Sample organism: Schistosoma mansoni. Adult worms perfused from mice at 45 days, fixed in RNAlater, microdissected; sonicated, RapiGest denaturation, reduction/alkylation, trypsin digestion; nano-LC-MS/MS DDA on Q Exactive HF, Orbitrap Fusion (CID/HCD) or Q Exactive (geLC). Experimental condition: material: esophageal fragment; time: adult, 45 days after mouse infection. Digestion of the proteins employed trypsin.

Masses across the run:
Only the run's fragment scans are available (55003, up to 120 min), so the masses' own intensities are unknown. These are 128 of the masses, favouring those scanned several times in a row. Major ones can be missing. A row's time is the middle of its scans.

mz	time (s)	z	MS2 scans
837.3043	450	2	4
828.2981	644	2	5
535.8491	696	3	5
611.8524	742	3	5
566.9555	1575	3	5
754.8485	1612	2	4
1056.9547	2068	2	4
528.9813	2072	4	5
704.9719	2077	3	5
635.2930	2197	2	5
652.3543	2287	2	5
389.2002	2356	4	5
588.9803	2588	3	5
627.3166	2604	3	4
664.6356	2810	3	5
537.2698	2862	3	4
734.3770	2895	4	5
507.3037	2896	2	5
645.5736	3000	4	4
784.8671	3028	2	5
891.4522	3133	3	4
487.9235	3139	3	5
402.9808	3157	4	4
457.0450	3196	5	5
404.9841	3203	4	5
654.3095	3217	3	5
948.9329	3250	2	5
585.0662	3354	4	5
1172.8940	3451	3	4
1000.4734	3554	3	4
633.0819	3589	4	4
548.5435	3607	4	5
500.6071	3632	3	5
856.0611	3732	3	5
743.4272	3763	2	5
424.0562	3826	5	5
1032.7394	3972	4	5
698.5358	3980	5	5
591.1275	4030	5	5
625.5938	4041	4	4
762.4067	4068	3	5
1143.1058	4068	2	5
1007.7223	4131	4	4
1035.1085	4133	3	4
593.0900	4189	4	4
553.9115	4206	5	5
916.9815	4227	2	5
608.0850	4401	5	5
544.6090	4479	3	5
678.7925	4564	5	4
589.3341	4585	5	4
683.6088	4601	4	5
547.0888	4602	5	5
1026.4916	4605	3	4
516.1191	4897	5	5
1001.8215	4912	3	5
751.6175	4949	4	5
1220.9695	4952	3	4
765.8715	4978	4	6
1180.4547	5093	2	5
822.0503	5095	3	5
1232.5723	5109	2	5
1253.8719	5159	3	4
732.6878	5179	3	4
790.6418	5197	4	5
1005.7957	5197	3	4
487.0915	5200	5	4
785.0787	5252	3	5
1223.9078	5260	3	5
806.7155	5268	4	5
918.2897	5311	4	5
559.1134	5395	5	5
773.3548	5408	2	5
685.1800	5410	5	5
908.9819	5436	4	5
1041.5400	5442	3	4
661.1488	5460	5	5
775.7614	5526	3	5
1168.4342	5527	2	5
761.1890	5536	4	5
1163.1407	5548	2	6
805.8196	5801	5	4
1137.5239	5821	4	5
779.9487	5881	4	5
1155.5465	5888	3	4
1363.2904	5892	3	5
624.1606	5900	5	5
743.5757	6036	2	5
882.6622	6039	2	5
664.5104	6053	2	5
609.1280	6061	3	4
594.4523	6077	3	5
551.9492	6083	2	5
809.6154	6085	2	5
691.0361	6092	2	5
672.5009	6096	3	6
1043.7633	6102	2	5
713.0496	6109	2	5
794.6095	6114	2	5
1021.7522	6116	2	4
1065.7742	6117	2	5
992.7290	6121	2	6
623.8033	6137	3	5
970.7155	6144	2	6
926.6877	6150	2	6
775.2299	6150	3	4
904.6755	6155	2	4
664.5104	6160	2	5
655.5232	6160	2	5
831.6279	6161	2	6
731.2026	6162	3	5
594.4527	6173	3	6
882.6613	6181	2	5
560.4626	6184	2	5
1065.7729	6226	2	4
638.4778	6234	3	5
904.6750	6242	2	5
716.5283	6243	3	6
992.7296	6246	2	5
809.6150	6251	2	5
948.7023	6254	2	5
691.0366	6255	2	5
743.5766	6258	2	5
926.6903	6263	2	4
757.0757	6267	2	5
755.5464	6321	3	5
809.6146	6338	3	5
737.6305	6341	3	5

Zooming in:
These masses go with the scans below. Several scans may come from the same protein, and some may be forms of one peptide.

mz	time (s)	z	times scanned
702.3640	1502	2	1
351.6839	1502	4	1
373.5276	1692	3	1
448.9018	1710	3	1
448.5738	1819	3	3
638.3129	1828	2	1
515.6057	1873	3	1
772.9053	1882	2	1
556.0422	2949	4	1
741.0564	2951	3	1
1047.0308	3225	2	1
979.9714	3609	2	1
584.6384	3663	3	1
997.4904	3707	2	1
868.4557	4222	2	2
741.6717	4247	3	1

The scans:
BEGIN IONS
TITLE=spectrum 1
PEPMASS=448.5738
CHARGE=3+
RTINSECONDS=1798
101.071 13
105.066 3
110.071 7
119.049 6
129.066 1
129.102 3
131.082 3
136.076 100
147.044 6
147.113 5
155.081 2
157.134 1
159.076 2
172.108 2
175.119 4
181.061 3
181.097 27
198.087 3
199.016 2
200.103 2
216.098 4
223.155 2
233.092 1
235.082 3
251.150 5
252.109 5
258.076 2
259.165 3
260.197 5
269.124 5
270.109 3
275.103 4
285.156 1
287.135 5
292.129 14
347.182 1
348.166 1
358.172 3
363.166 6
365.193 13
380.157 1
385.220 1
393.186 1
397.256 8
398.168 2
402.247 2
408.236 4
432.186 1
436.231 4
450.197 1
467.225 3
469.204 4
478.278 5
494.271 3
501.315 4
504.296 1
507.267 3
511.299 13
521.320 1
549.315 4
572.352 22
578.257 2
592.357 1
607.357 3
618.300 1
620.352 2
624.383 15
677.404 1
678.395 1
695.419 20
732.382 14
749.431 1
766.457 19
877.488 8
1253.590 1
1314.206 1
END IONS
Proposed peptide: YQASQAALNHLK (99%)
Source protein: Paramyosin (P06198)
Labelled peaks: 136.08 (imm(Y)); 695.42 (y6); 766.46 (y7); 624.38 (y5); 292.13 (b2); 511.30 (y4); 365.19 (int(LNH)); 101.07 (imm(Q)); 397.26 (y3); 877.49 (y8-NH3); 110.07 (imm(H)); 363.17 (b3); 260.20 (y2); 251.15 (int(HL)); 252.11 (int(NH)); 147.11 (y1); 478.28 (int(LNHL)); 287.14 (int(QAS)); 269.12 (int(QAS-H2O)); 436.23 (int(ALNH)); 216.10 (int(SQ)); 275.10 (b2-NH3); 607.36 (y5-NH3); 131.08 (int(AS-CO)); 129.10 (y1-H2O); 358.17 (int(ASQA)); 494.27 (y4-NH3); 198.09 (int(SQ-H2O)); 223.16 (int(HL-CO)); 172.11 (int(QA-CO)); 200.10 (int(QA)); 159.08 (int(AS)); 578.26 (b5); 749.43 (y7-NH3); 450.20 (b4); 678.40 (y6-NH3); 432.19 (b4-H2O)

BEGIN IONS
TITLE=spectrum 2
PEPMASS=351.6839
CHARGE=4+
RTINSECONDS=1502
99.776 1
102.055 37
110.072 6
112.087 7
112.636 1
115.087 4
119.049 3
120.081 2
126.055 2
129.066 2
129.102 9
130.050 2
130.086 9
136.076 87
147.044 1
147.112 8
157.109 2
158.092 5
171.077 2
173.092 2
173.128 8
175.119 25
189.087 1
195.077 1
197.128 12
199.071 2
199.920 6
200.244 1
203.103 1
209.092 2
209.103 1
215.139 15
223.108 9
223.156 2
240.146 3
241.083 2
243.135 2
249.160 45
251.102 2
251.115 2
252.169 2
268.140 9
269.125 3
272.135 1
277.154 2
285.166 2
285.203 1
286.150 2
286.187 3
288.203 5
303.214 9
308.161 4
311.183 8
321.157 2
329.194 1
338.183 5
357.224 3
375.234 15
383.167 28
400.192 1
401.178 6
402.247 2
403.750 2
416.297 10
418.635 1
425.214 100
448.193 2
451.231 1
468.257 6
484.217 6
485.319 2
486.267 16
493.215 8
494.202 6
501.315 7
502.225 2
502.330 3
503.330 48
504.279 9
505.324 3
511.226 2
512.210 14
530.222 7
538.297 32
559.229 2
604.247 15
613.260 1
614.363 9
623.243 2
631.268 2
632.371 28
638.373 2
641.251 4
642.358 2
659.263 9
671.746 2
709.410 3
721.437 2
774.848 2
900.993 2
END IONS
Proposed peptide: ERDEELESLRK (99%)
Source protein: Paramyosin (P06198)
Labelled peaks: 503.33 (y4); 249.16 (y6+++); 102.06 (a1); 632.37 (y5); 383.17 (b3-H2O); 486.27 (int(ESLR)); 512.21 (b4-H2O); 416.30 (y3); 614.36 (y5-H2O); 268.14 (b2-H2O); 129.10 (y1-H2O); 659.26 (b5); 130.09 (y1-NH3); 303.21 (y2); 147.11 (y1); 530.22 (b4); 112.09 (imm(R-NH3)); 401.18 (b3); 641.25 (b5-H2O); 269.13 (b2-NH3); 286.19 (y2-NH3); 357.22 (int(SLR)); 631.27 (a5); 252.17 (y4++); 502.23 (a4); 485.32 (y4-H2O); 286.15 (b2); 285.20 (y2-H2O)

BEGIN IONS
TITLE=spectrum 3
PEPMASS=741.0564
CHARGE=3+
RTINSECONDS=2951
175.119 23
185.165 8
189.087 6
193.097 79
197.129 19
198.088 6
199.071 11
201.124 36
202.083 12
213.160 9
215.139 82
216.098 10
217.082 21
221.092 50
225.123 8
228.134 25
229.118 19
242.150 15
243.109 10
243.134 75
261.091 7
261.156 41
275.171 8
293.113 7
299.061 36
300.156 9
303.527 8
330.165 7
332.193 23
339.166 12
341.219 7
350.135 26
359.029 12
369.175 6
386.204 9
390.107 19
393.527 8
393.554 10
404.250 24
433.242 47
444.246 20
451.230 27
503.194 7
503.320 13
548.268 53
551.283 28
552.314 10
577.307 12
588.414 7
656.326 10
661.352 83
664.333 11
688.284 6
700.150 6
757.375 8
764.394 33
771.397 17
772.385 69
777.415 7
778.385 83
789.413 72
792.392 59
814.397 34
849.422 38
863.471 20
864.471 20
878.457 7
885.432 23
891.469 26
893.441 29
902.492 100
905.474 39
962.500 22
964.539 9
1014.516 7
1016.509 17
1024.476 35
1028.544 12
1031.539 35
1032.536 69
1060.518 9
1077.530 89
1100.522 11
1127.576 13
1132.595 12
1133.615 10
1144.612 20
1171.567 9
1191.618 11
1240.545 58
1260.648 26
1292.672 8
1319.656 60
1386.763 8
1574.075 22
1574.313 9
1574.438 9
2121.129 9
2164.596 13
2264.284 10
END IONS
Proposed peptide: KRYESNIADLEIQLDTANK (99%)
Source protein: Paramyosin (P06198)
Labelled peaks: 902.49 (y8); 1077.53 (b9); 778.39 (b6); 661.35 (y6); 789.41 (y7); 772.39 (y7-NH3); 1319.66 (b11); 548.27 (y5); 433.24 (y4); 261.16 (y2); 1031.54 (y9); 891.47 (b7); 332.19 (y3); 962.50 (b8); 1144.61 (y10); 864.47 (a7 isotope); 863.47 (a7); 771.40 (y7-H2O); 577.31 (b4); 664.33 (b5); 386.20 (y7-H2O++); 1060.52 (b9-NH3); 300.16 (int(IAD)); 330.17 (int(LDT)); 1014.52 (y9-NH3)

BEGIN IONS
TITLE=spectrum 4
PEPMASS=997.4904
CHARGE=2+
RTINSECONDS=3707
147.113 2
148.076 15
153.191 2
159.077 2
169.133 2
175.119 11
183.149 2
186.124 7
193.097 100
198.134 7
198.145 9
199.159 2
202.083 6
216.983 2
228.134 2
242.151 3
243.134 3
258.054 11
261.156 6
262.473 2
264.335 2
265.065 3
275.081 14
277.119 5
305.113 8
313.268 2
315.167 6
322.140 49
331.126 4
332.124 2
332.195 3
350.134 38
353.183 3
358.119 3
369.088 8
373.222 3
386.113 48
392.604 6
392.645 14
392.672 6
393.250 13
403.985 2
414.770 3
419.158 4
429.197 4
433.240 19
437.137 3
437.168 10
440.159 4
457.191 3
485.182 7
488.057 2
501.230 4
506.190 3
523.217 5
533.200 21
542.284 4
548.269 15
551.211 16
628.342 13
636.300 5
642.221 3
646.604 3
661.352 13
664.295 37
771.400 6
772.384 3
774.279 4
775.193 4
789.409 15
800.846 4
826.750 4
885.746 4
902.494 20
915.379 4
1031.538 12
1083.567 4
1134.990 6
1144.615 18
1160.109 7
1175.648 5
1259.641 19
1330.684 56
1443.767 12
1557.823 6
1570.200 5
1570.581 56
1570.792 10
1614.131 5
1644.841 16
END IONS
Compared with scan 3, the neutral mass is about 227.18 Da lighter. The peaks in common include that scan's y3, y4, y5, y6, y7, y8, y9 and y10. Shifted by that mass: scan 3's b4 to 350.13 (b2 here), b6 to 551.21 (b4 here), b7 to 664.30 (b5 here).
Proposed peptide: (+57.02)-YESNIADLEIQLDTANK (75%)
Source protein: Paramyosin (P06198), if the peptide is right
Labelled peaks: 193.10 (a1); 1330.68 (y12); 322.14 (a2); 350.13 (b2); 664.30 (b5); 533.20 (b4-H2O); 902.49 (y8); 433.24 (y4); 1259.64 (y11); 1144.62 (y10); 1644.84 (y15); 551.21 (b4); 548.27 (y5); 789.41 (y7); 661.35 (y6); 1031.54 (y9); 1443.77 (y13); 437.17 (b3); 261.16 (y2); 771.40 (y7-H2O); 202.08 (int(SN)); 315.17 (y3-NH3); 1557.82 (y14); 636.30 (a5); 523.22 (a4); 331.13 (int(ESN)); 419.16 (b3-H2O); 429.20 (int(ADLE)); 772.38 (y7-NH3); 243.13 (int(LE)); 242.15 (int(IQ)); 332.20 (y3); 332.12 (b2-H2O); 147.11 (y1); 228.13 (int(NI))

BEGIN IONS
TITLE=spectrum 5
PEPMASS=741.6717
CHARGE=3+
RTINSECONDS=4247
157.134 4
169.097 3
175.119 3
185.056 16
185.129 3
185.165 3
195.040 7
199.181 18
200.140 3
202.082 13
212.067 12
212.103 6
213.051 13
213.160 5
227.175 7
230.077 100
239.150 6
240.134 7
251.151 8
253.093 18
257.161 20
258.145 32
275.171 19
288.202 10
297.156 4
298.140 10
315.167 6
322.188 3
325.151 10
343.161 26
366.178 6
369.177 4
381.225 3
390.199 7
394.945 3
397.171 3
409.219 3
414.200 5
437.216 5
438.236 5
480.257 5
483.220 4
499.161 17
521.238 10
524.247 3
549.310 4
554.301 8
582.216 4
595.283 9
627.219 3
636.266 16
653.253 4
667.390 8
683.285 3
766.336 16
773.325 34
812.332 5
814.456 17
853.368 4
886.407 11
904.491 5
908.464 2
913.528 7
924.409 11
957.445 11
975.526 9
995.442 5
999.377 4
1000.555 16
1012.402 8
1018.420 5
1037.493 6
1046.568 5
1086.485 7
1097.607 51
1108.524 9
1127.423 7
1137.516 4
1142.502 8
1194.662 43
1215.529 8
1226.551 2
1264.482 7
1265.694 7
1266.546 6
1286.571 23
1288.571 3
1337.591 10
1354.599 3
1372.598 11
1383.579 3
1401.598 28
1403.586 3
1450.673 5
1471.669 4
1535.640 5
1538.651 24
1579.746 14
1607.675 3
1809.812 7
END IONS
Proposed peptide: DNLASALHDAEEALHDMDQK (99%)
Source protein: Paramyosin (P06198)
Labelled peaks: 230.08 (b2); 773.33 (y6); 258.15 (y2-NH3); 1401.60 (y12); 343.16 (b3); 1538.65 (y13); 1286.57 (y11); 257.16 (y2-H2O); 275.17 (y2); 253.09 (int(HD)); 499.16 (int(HDMD)); 636.27 (y5); 202.08 (a2); 213.05 (b2-NH3); 212.07 (b2-H2O); 886.41 (y7); 957.45 (y8); 1337.59 (b13); 325.15 (b3-H2O); 521.24 (y4); 1215.53 (y10); 251.15 (int(LH)); 1086.49 (y9); 1809.81 (y16); 390.20 (y3); 315.17 (a3); 1266.55 (b12); 366.18 (int(LHD)); 437.22 (int(ALHD)); 1450.67 (b14); 414.20 (b4); 483.22 (b5-H2O); 1137.52 (b11); 157.13 (int(LA-CO)); 185.13 (int(LA)); 1383.58 (y12-H2O); 397.17 (b4-NH3); 322.19 (int(ALH)); 409.22 (int(SALH))
Likely interfering peptide: LLSEAHFDDNTEVLIAPPSVFLHEIR, charge 4, m/z 741.39; its peaks: 175.12 (y1); 227.18 (b2); 288.20 (y2); 554.30 (y4); 667.39 (y5); 814.46 (y6); 913.53 (y7); 1000.56 (y8); 1097.61 (y9); 1194.66 (y10); 1265.69 (y11); 1372.60 (b12); 1471.67 (b13)

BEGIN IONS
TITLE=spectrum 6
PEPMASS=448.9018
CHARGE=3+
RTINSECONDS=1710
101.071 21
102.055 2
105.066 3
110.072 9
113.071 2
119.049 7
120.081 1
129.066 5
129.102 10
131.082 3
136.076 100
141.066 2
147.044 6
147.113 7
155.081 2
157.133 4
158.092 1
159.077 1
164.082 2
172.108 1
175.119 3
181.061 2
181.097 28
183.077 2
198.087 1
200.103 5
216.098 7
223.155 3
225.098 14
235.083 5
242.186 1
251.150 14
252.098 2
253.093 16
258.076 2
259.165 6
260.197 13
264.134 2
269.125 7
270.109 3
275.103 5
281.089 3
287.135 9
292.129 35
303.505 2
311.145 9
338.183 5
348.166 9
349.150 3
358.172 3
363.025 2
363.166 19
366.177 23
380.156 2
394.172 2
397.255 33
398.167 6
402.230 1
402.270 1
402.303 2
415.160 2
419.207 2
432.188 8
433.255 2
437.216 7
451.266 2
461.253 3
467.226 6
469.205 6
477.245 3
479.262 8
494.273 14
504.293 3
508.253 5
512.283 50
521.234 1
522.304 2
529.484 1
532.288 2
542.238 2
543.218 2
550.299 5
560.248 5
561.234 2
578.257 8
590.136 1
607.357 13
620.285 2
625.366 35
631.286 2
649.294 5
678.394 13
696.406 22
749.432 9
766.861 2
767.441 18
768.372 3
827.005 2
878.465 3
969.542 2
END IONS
Relative to scan 1, this peptide measures about 0.98 Da heavier. The peaks in common include scan 1's b2, b3, b5, y1, y2 and y3. Moved by the same mass: scan 1's y4 to 512.28, y5 to 625.37, y6 to 696.41, y7 to 767.44.
Proposed peptide: YQASQAALN(+0.98)HLK (99%)
Source protein: Paramyosin (P06198)
Labelled peaks: 136.08 (imm(Y)); 512.28 (y4); 625.37 (y5); 292.13 (b2); 397.26 (y3); 366.18 (int(LN(+0.98)H)); 696.41 (y6); 101.07 (imm(Q)); 363.17 (b3); 767.44 (y7); 253.09 (int(N(+0.98)H)); 251.15 (int(HL)); 494.27 (y4-H2O); 225.10 (int(N(+0.98)H-CO)); 260.20 (y2); 129.10 (y1-H2O); 110.07 (imm(H)); 287.14 (int(QAS)); 479.26 (int(LN(+0.98)HL)); 578.26 (b5); 432.19 (b4-H2O); 269.13 (int(QAS-H2O)); 147.11 (y1); 437.22 (int(ALN(+0.98)H)); 216.10 (int(SQ)); 200.10 (int(QA)); 649.29 (b6); 275.10 (b2-NH3); 560.25 (b5-H2O); 223.16 (int(HL-CO)); 878.47 (y8-NH3); 131.08 (int(AS-CO)); 358.17 (int(ASQA)); 631.29 (b6-H2O); 561.23 (b5-NH3); 264.13 (a2); 141.07 (int(AS-H2O)); 242.19 (y2-H2O); 198.09 (int(SQ-H2O)); 172.11 (int(QA-CO)); 159.08 (int(AS))

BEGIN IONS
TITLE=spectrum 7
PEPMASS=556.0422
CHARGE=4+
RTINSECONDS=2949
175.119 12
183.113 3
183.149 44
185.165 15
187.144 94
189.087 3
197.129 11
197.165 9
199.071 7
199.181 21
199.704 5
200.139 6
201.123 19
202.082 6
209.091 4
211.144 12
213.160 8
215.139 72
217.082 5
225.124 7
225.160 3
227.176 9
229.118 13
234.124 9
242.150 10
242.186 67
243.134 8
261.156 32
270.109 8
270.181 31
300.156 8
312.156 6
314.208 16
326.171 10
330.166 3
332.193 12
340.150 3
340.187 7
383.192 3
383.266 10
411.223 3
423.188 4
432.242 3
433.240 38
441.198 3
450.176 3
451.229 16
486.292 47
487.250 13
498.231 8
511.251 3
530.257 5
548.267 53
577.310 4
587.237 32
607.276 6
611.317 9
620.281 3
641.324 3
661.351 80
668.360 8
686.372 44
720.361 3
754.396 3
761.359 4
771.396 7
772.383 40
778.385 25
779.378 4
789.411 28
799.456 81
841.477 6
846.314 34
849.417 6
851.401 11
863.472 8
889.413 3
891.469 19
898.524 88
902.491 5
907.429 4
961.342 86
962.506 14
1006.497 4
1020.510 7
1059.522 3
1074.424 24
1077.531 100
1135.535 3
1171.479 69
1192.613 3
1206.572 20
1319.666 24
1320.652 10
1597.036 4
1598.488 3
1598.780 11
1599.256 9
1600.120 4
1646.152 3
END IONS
The same neutral mass as scan 3, at another charge and at about the same time. Recurring here: scan 3's b11, y2, y3, y4, y5, y6, y7 and y8.
Proposed peptide: KRYESNIADLEIQLDTANK (99%)
Source protein: Paramyosin (P06198)
Labelled peaks: 1077.53 (b9); 661.35 (y6); 548.27 (y5); 772.38 (y7-NH3); 433.24 (y4); 261.16 (y2); 789.41 (y7); 778.39 (b6); 1319.67 (b11); 891.47 (b7); 962.51 (b8); 332.19 (y3); 863.47 (a7); 300.16 (int(IAD)); 771.40 (y7-H2O); 312.16 (int(LDT-H2O)); 902.49 (y8); 530.26 (y5-H2O); 761.36 (b6-NH3); 577.31 (b4); 330.17 (int(LDT)); 1059.52 (b9-H2O)

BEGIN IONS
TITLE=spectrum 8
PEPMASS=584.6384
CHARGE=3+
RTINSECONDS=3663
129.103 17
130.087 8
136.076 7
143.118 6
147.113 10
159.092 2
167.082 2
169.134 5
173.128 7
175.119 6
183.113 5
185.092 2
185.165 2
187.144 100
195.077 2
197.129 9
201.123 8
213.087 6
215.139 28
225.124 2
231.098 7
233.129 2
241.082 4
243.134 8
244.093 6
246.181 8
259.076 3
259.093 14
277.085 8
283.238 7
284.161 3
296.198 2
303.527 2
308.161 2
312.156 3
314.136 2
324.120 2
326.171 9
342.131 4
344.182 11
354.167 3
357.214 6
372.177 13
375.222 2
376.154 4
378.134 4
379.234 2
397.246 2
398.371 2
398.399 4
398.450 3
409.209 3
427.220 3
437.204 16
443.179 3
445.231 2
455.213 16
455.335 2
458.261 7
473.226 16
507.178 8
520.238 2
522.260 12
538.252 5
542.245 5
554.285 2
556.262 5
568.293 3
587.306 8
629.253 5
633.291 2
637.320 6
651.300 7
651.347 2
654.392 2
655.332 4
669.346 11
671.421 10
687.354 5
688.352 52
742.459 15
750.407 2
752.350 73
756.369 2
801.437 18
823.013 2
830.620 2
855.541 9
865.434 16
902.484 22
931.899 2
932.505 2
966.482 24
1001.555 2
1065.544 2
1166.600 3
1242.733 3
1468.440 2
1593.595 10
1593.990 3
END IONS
Proposed peptide: TIEELTVTITEM(+15.99)EVK (99%)
Source protein: Paramyosin (P06198)
Labelled peaks: 187.14 (a2); 752.35 (y6); 688.35 (y6-CH4SO); 215.14 (b2); 966.48 (y8); 902.48 (y8-CH4SO); 801.44 (y7-CH4SO); 129.10 (y1-H2O); 473.23 (b4); 455.21 (b4-H2O); 865.43 (y7); 259.09 (int(EE)); 372.18 (int(IEE)); 522.26 (y4); 344.18 (b3); 669.35 (b6-H2O); 147.11 (y1); 326.17 (b3-H2O); 197.13 (b2-H2O); 201.12 (int(TV)); 130.09 (y1-NH3); 246.18 (y2); 507.18 (int(TEM(+15.99)E)); 243.13 (int(IE)); 277.09 (int(EM(+15.99))); 587.31 (y5-CH4SO); 651.30 (y5); 173.13 (int(TV-CO)); 458.26 (y4-CH4SO); 231.10 (int(TE)); 213.09 (int(TE-H2O)); 357.21 (y3-H2O); 687.35 (b6); 183.11 (int(TV-H2O)); 241.08 (int(EE-H2O)); 378.13 (int(TEM(+15.99))); 376.15 (int(M(+15.99)EV)); 568.29 (b5-H2O); 354.17 (int(IEE-H2O)); 1166.60 (y10); 259.08 (int(EM(+15.99)-H2O)); 1001.56 (y9-CH4SO); 225.12 (int(IE-H2O)); 1065.54 (y9); 375.22 (y3); 633.29 (y5-H2O); 445.23 (a4)

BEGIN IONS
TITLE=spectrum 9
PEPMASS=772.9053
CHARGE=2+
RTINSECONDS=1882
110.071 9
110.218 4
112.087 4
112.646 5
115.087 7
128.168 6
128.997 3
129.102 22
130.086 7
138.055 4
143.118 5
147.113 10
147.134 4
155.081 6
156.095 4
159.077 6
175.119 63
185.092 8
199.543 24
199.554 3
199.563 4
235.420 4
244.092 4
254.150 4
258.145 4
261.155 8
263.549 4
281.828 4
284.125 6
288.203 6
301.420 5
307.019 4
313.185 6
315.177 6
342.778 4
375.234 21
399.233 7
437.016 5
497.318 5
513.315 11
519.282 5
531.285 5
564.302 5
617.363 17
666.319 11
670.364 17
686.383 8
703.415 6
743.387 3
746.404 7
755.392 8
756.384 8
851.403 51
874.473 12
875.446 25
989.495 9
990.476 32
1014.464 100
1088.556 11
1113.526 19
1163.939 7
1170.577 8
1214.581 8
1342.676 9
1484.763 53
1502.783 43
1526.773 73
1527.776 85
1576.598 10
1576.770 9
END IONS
Proposed peptide: LRERDEELESLR (99%)
Source protein: Paramyosin (P06198)
Labelled peaks: 175.12 (y1); 990.48 (y8); 875.45 (y7); 375.23 (y3); 670.36 (b5); 617.36 (y5); 1170.58 (b9); 746.40 (y6); 399.23 (b3); 288.20 (y2); 112.09 (imm(R-NH3))
Likely interfering peptide: AASTTVYGQSGPYSR, charge 2, m/z 772.87; its peaks: 666.32 (y6); 851.40 (y8); 1014.46 (y9); 1113.53 (y10); 1214.58 (y11)

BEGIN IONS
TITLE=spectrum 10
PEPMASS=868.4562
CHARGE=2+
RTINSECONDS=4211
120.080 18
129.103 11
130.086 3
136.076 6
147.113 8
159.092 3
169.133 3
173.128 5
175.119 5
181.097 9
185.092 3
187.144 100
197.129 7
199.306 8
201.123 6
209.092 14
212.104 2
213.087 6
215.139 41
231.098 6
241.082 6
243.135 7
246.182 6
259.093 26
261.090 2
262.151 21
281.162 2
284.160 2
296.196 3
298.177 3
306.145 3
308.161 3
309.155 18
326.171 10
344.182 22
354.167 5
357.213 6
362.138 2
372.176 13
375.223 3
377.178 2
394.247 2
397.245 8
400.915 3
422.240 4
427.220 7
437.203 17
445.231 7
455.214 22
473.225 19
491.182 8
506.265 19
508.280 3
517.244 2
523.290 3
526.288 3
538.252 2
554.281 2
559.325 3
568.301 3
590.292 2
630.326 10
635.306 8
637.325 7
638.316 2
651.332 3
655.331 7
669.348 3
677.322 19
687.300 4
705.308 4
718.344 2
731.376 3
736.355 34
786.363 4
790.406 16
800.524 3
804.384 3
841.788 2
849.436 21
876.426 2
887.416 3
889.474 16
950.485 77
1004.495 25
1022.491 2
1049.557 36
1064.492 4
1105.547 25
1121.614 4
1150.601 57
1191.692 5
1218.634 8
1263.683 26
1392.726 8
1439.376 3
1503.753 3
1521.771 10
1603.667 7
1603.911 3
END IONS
Against scan 8, the neutral mass is about 16.00 Da lighter. The peaks in common include scan 8's b2, b3, b4, y1, y2 and y3. Moved by the same mass: scan 8's y4 to 506.27, y5 to 635.31, y6 to 736.36, y7 to 849.44, y8 to 950.49.
Proposed peptide: TIEELTVTITEMEVK (99%)
Source protein: Paramyosin (P06198)
Labelled peaks: 187.14 (a2); 950.49 (y8); 1150.60 (y10); 215.14 (b2); 1049.56 (y9); 736.36 (y6); 1263.68 (y11); 259.09 (int(EE)); 344.18 (b3); 455.21 (b4-H2O); 849.44 (y7); 473.23 (b4); 506.27 (y4); 372.18 (int(IEE)); 129.10 (y1-H2O); 1521.77 (y13); 326.17 (b3-H2O); 1392.73 (y12); 635.31 (y5); 491.18 (int(TEME)); 147.11 (y1); 243.14 (int(IE)); 445.23 (a4); 197.13 (b2-H2O); 246.18 (y2); 357.21 (y3-H2O); 231.10 (int(TE)); 241.08 (int(EE-H2O)); 213.09 (int(TE-H2O)); 201.12 (int(TV)); 173.13 (int(TV-CO)); 354.17 (int(IEE-H2O)); 669.35 (b6-H2O); 375.22 (y3); 130.09 (y1-NH3); 1503.75 (y13-H2O); 568.30 (b5-H2O); 718.34 (y6-H2O); 261.09 (int(EM)); 362.14 (int(TEM))

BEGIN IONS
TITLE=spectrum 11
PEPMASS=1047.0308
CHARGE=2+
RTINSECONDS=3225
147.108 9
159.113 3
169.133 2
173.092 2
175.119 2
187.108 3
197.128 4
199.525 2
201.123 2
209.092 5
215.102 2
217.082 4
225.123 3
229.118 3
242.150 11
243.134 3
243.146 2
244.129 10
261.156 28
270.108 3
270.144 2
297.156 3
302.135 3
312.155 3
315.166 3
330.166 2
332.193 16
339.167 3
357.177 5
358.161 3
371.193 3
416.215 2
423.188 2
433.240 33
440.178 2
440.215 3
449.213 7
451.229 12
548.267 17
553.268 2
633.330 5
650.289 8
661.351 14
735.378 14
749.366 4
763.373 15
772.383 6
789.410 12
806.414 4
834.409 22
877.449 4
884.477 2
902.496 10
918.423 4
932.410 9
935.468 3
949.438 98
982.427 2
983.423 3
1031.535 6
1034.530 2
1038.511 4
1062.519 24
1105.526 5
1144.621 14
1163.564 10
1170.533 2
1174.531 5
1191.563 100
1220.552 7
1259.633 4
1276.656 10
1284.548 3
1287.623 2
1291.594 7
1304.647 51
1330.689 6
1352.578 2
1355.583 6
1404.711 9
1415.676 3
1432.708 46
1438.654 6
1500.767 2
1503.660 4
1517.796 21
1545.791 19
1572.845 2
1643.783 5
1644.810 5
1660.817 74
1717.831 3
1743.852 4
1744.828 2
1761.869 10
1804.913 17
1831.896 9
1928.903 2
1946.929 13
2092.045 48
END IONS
Relative to scan 7, this peptide measures about 128.09 Da lighter. The peaks in common include scan 7's y2, y3, y4, y5, y6, y7 and y8. Moved by the same mass: that scan's b4 to 449.21 (b3 here), b6 to 650.29 (b5 here), b7 to 763.37 (b6 here), b8 to 834.41 (b7 here), b9 to 949.44 (b8 here).
Proposed peptide: RYESNIADLEIQLDTANK (99%)
Source protein: Paramyosin (P06198)
Labelled peaks: 1191.56 (b10); 949.44 (b8); 1660.82 (b14); 1304.65 (b11); 1432.71 (b12); 433.24 (y4); 261.16 (y2); 1062.52 (b9); 834.41 (b7); 1517.80 (a13); 1545.79 (b13); 548.27 (y5); 332.19 (y3); 763.37 (b6); 1144.62 (y10); 735.38 (a6); 661.35 (y6); 1946.93 (b17); 789.41 (y7); 242.15 (int(IQ)); 1761.87 (b15); 1163.56 (a10); 902.50 (y8); 244.13 (y2-NH3); 1276.66 (a11); 932.41 (b8-NH3); 1404.71 (a12); 650.29 (b5); 449.21 (b3); 1031.54 (y9); 1330.69 (y12); 772.38 (y7-NH3); 1643.78 (b14-NH3); 1174.53 (b10-NH3); 357.18 (int(QLD)); 1038.51 (p-NH3++); 806.41 (a7); 217.08 (int(ES)); 1743.85 (b15-H2O); 229.12 (int(DL)); 1415.68 (b12-NH3); 315.17 (y3-NH3); 312.16 (int(LDT-H2O)); 243.13 (int(LE)); 225.12 (int(LE-H2O)); 371.19 (int(EIQ)); 358.16 (int(DLE)); 330.17 (int(LDT)); 201.12 (int(DL-CO)); 173.09 (int(TA)); 416.22 (y4-NH3); 1287.62 (b11-NH3); 1744.83 (b15-NH3); 243.15 (y2-H2O); 884.48 (y8-H2O); 1034.53 (a9)

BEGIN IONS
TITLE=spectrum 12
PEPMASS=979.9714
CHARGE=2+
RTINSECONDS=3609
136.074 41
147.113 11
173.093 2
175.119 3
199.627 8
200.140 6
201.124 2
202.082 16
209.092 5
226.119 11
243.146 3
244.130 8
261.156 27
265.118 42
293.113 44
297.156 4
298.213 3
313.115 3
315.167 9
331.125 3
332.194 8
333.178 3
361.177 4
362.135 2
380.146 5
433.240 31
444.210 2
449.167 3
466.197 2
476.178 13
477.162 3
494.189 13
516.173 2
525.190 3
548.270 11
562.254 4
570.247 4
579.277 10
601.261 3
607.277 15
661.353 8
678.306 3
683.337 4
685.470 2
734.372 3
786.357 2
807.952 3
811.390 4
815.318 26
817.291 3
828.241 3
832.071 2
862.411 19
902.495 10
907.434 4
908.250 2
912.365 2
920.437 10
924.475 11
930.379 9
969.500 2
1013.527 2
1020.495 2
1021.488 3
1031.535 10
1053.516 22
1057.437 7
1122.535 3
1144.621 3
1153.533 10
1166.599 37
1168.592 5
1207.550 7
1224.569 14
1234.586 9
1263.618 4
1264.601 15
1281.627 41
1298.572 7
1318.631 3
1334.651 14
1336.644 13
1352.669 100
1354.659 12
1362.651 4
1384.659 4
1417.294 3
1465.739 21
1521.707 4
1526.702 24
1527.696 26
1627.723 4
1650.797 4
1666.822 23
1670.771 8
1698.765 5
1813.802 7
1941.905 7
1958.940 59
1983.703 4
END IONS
Relative to scan 11, the neutral mass is about 134.12 Da lighter. Shared peaks include scan 11's y2, y3, y4, y5, y6, y8, y9 and y10. Moved by the same mass: scan 11's b8 to 815.32 (b7 here), b10 to 1057.44 (b9 here), b12 to 1298.57 (b11 here), b14 to 1526.70 (b13 here).
Proposed peptide: YESNIADLEIQLDTANK with a sodium ion in place of a proton (+21.982 Da) (unlocalised) (90%)
Source protein: Paramyosin (P06198)
Labelled peaks: 1352.67 (y12); 1958.94 (p); 293.11 (b2); 265.12 (a2); 1281.63 (y11); 136.07 (imm(Y)); 433.24 (y4); 261.16 (y2); 815.32 (b7); 1527.70 (b13 isotope); 1526.70 (b13); 1666.82 (y15); 1465.74 (y13); 202.08 (int(SN)); 607.28 (b5); 1264.60 (y11-NH3); 1334.65 (y12-H2O); 476.18 (b4-H2O); 494.19 (b4); 147.11 (y1); 548.27 (y5); 902.50 (y8); 579.28 (a5); 1031.54 (y9); 315.17 (y3-NH3); 244.13 (y2-NH3); 332.19 (y3); 661.35 (y6); 1298.57 (b11); 1057.44 (b9); 380.15 (b3); 1698.77 (b15); 1263.62 (y11-H2O); 243.15 (y2-H2O); 678.31 (b6); 477.16 (b4-NH3); 313.12 (int(ESN-H2O)); 331.13 (int(ESN)); 1144.62 (y10); 466.20 (a4); 1013.53 (y9-H2O); 173.09 (int(TA)); 444.21 (int(ESNI)); 362.14 (b3-H2O)

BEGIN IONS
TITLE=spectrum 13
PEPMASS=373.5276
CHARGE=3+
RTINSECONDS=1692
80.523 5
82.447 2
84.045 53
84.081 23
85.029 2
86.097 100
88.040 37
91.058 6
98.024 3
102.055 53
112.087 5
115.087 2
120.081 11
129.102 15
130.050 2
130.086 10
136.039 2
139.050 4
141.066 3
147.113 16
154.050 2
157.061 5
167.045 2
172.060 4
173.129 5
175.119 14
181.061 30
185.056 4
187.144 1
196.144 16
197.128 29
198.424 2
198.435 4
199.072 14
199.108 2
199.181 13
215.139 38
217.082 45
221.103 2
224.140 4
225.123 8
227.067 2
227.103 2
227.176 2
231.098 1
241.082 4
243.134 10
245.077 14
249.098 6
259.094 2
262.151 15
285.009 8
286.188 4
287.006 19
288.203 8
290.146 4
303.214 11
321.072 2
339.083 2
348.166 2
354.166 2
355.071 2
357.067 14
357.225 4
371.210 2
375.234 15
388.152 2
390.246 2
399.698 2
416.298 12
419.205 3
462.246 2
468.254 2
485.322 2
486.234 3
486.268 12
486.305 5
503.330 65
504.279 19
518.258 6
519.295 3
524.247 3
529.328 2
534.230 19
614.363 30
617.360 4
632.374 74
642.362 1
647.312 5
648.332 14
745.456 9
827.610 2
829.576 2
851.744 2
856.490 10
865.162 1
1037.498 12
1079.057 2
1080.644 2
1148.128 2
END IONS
Compared with scan 2, the neutral mass is about 285.15 Da lighter. Recurring here: scan 2's y1, y2, y3, y4 and y5. Moved by the same mass: that scan's b4 to 245.08 (b2 here).
Proposed peptide: DEELESLRK (99%)
Source protein: Paramyosin (P06198)
Labelled peaks: 86.10 (imm(L/I)); 632.37 (y5); 503.33 (y4); 102.06 (imm(E)); 84.05 (imm(E-H2O)); 217.08 (a2); 215.14 (int(EL-CO)); 88.04 (a1); 614.36 (y5-H2O); 84.08 (imm(K-NH3)); 147.11 (y1); 129.10 (y1-H2O); 245.08 (b2); 416.30 (y3); 486.27 (int(ESLR)); 303.21 (y2); 130.09 (y1-NH3); 856.49 (y7-H2O); 243.13 (int(EL)); 745.46 (y6); 225.12 (int(EL-H2O)); 486.31 (y4-NH3); 112.09 (imm(R-NH3)); 357.23 (int(SLR)); 286.19 (y2-NH3); 241.08 (int(EE-H2O)); 259.09 (int(EE)); 485.32 (y4-H2O); 227.07 (b2-H2O); 231.10 (int(EE-CO))
Likely interfering peptide: RFDDLTPEESKR, charge 4, m/z 373.94; its peaks: 175.12 (y1); 390.25 (y3); 419.21 (b3); 534.23 (b4); 647.31 (b5); 648.33 (y5)

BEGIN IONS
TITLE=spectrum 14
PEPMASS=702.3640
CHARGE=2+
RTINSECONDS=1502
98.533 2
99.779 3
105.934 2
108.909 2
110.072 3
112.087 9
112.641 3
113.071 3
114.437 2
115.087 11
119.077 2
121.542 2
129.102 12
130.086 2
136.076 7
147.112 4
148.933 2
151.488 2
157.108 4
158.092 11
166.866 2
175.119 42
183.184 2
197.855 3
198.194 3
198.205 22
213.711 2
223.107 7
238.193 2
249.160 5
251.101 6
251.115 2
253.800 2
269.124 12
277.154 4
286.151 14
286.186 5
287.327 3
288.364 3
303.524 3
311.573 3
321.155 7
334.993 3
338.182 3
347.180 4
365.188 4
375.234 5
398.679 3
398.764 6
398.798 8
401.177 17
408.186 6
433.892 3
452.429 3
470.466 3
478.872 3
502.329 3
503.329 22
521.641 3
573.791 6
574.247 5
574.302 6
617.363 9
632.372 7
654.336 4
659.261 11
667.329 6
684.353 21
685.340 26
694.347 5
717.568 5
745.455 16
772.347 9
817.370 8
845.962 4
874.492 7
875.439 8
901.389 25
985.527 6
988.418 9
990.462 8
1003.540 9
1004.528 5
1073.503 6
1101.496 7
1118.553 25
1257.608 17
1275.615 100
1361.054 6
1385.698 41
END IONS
Same neutral mass as scan 2, in a different charge state and at about the same time. The peaks in common include scan 2's b2, b3, b5, y1, y4 and y5.
Proposed peptide: ERDEELESLRK (90%)
Source protein: Paramyosin (P06198)
Labelled peaks: 901.39 (b7); 503.33 (y4); 1257.61 (b10); 401.18 (b3); 745.46 (y6); 286.15 (b2); 269.12 (b2-NH3); 129.10 (y1-H2O); 659.26 (b5); 772.35 (b6); 112.09 (imm(R-NH3)); 1003.54 (y8); 988.42 (b8); 874.49 (y7); 1101.50 (b9); 632.37 (y5); 1073.50 (a9); 985.53 (y8-H2O); 286.19 (y2-NH3); 147.11 (y1); 130.09 (y1-NH3)

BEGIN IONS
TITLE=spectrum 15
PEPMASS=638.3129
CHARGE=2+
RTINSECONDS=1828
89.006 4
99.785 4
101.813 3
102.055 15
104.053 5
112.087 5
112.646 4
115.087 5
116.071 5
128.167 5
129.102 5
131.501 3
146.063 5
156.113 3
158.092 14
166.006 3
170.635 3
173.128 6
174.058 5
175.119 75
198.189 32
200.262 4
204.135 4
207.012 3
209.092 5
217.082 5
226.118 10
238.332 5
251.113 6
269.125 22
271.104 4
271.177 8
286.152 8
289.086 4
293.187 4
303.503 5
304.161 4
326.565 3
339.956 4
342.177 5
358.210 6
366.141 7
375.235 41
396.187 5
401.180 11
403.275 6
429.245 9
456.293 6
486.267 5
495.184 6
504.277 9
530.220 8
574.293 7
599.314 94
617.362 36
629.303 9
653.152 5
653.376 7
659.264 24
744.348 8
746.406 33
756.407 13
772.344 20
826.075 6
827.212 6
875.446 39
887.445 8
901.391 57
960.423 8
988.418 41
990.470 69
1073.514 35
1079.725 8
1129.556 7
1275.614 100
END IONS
Relative to scan 2, this peptide measures about 128.10 Da lighter. Recurring here: that scan's b2, b3, b4 and b5. Moved by the same mass: scan 2's y2 to 175.12 (y1 here), y4 to 375.24 (y3 here), y5 to 504.28 (y4 here).
Proposed peptide: ERDEELESLR (99%)
Source protein: Paramyosin (P06198)
Labelled peaks: 1275.61 (p); 175.12 (y1); 990.47 (y8); 901.39 (b7); 988.42 (b8); 375.24 (y3); 875.45 (y7); 617.36 (y5); 746.41 (y6); 659.26 (b5); 269.13 (b2-NH3); 772.34 (b6); 102.06 (a1); 158.09 (y1-NH3); 401.18 (b3); 504.28 (y4); 629.30 (p-H2O++); 960.42 (a8); 530.22 (b4); 744.35 (a6); 286.15 (b2); 271.18 (y2-NH3); 1129.56 (y9-NH3); 358.21 (y3-NH3); 217.08 (int(ES)); 486.27 (y4-H2O); 112.09 (imm(R-NH3))

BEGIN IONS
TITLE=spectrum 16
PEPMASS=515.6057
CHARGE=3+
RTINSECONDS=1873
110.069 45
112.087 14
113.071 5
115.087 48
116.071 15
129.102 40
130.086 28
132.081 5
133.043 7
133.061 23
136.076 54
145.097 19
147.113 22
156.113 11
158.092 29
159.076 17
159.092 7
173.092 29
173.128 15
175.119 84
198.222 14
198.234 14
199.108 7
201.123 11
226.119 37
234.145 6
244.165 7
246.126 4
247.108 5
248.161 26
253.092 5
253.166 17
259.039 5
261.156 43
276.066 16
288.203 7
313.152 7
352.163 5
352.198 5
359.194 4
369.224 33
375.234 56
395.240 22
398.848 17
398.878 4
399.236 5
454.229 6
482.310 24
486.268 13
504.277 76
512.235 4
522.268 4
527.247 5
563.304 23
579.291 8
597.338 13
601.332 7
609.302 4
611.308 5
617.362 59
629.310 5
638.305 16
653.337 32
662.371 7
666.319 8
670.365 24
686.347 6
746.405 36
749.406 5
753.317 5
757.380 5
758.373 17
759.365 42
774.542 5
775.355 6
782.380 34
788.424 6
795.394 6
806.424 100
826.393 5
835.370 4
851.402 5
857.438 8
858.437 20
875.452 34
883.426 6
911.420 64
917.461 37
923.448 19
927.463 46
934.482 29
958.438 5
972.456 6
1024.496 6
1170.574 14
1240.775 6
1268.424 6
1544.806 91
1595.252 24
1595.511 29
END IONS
Same neutral mass as scan 9, at another charge and at about the same time. Shared peaks include that scan's b5, b9, y1, y2, y3, y5, y6 and y7.
Proposed peptide: LRERDEELESLR (99%)
Source protein: Paramyosin (P06198)
Labelled peaks: 1544.81 (p); 175.12 (y1); 504.28 (y4); 911.42 (b7-NH3); 617.36 (y5); 375.23 (y3); 746.41 (y6); 875.45 (y7); 782.38 (b6-NH3); 653.34 (b5-NH3); 158.09 (y1-NH3); 670.37 (b5); 253.17 (b2-NH3); 112.09 (imm(R-NH3)); 1170.57 (b9); 486.27 (y4-H2O); 857.44 (y7-H2O); 288.20 (y2); 972.46 (y8-H2O); 1024.50 (b8-NH3); 629.31 (b10++); 399.24 (b3)

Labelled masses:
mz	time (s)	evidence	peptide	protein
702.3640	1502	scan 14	ERDEELESLRK	Paramyosin (P06198)
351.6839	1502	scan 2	ERDEELESLRK	Paramyosin (P06198)
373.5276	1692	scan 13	DEELESLRK	Paramyosin (P06198)
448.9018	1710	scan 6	YQASQAALN(+0.98)HLK	Paramyosin (P06198)
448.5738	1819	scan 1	YQASQAALNHLK	Paramyosin (P06198)
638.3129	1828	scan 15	ERDEELESLR	Paramyosin (P06198)
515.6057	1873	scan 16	LRERDEELESLR	Paramyosin (P06198)
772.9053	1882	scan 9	LRERDEELESLR	Paramyosin (P06198)
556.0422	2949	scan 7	KRYESNIADLEIQLDTANK	Paramyosin (P06198)
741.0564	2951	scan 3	KRYESNIADLEIQLDTANK	Paramyosin (P06198)
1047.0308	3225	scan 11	RYESNIADLEIQLDTANK	Paramyosin (P06198)
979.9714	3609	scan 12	YESNIADLEIQLDTANK, carrying a sodium ion in place of a proton (+21.982 Da) at an undetermined site	Paramyosin (P06198)
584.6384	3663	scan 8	TIEELTVTITEM(+15.99)EVK	Paramyosin (P06198)
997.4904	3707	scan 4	(+57.02)-YESNIADLEIQLDTANK (uncertain)	Paramyosin (P06198), if the peptide is right
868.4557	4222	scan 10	TIEELTVTITEMEVK	Paramyosin (P06198)
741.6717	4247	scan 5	DNLASALHDAEEALHDMDQK	Paramyosin (P06198)

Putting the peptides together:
- Scans 1, 2, 3, 5, 6, 7, 8, 9, 10, 11, 12, 13, 14, 15 and 16: 10 peptides of Paramyosin (P06198). These scans cover residues 454-485, 492-504, 509-523 and 533-551 of its 866 residues. Scan 4 may belong here too.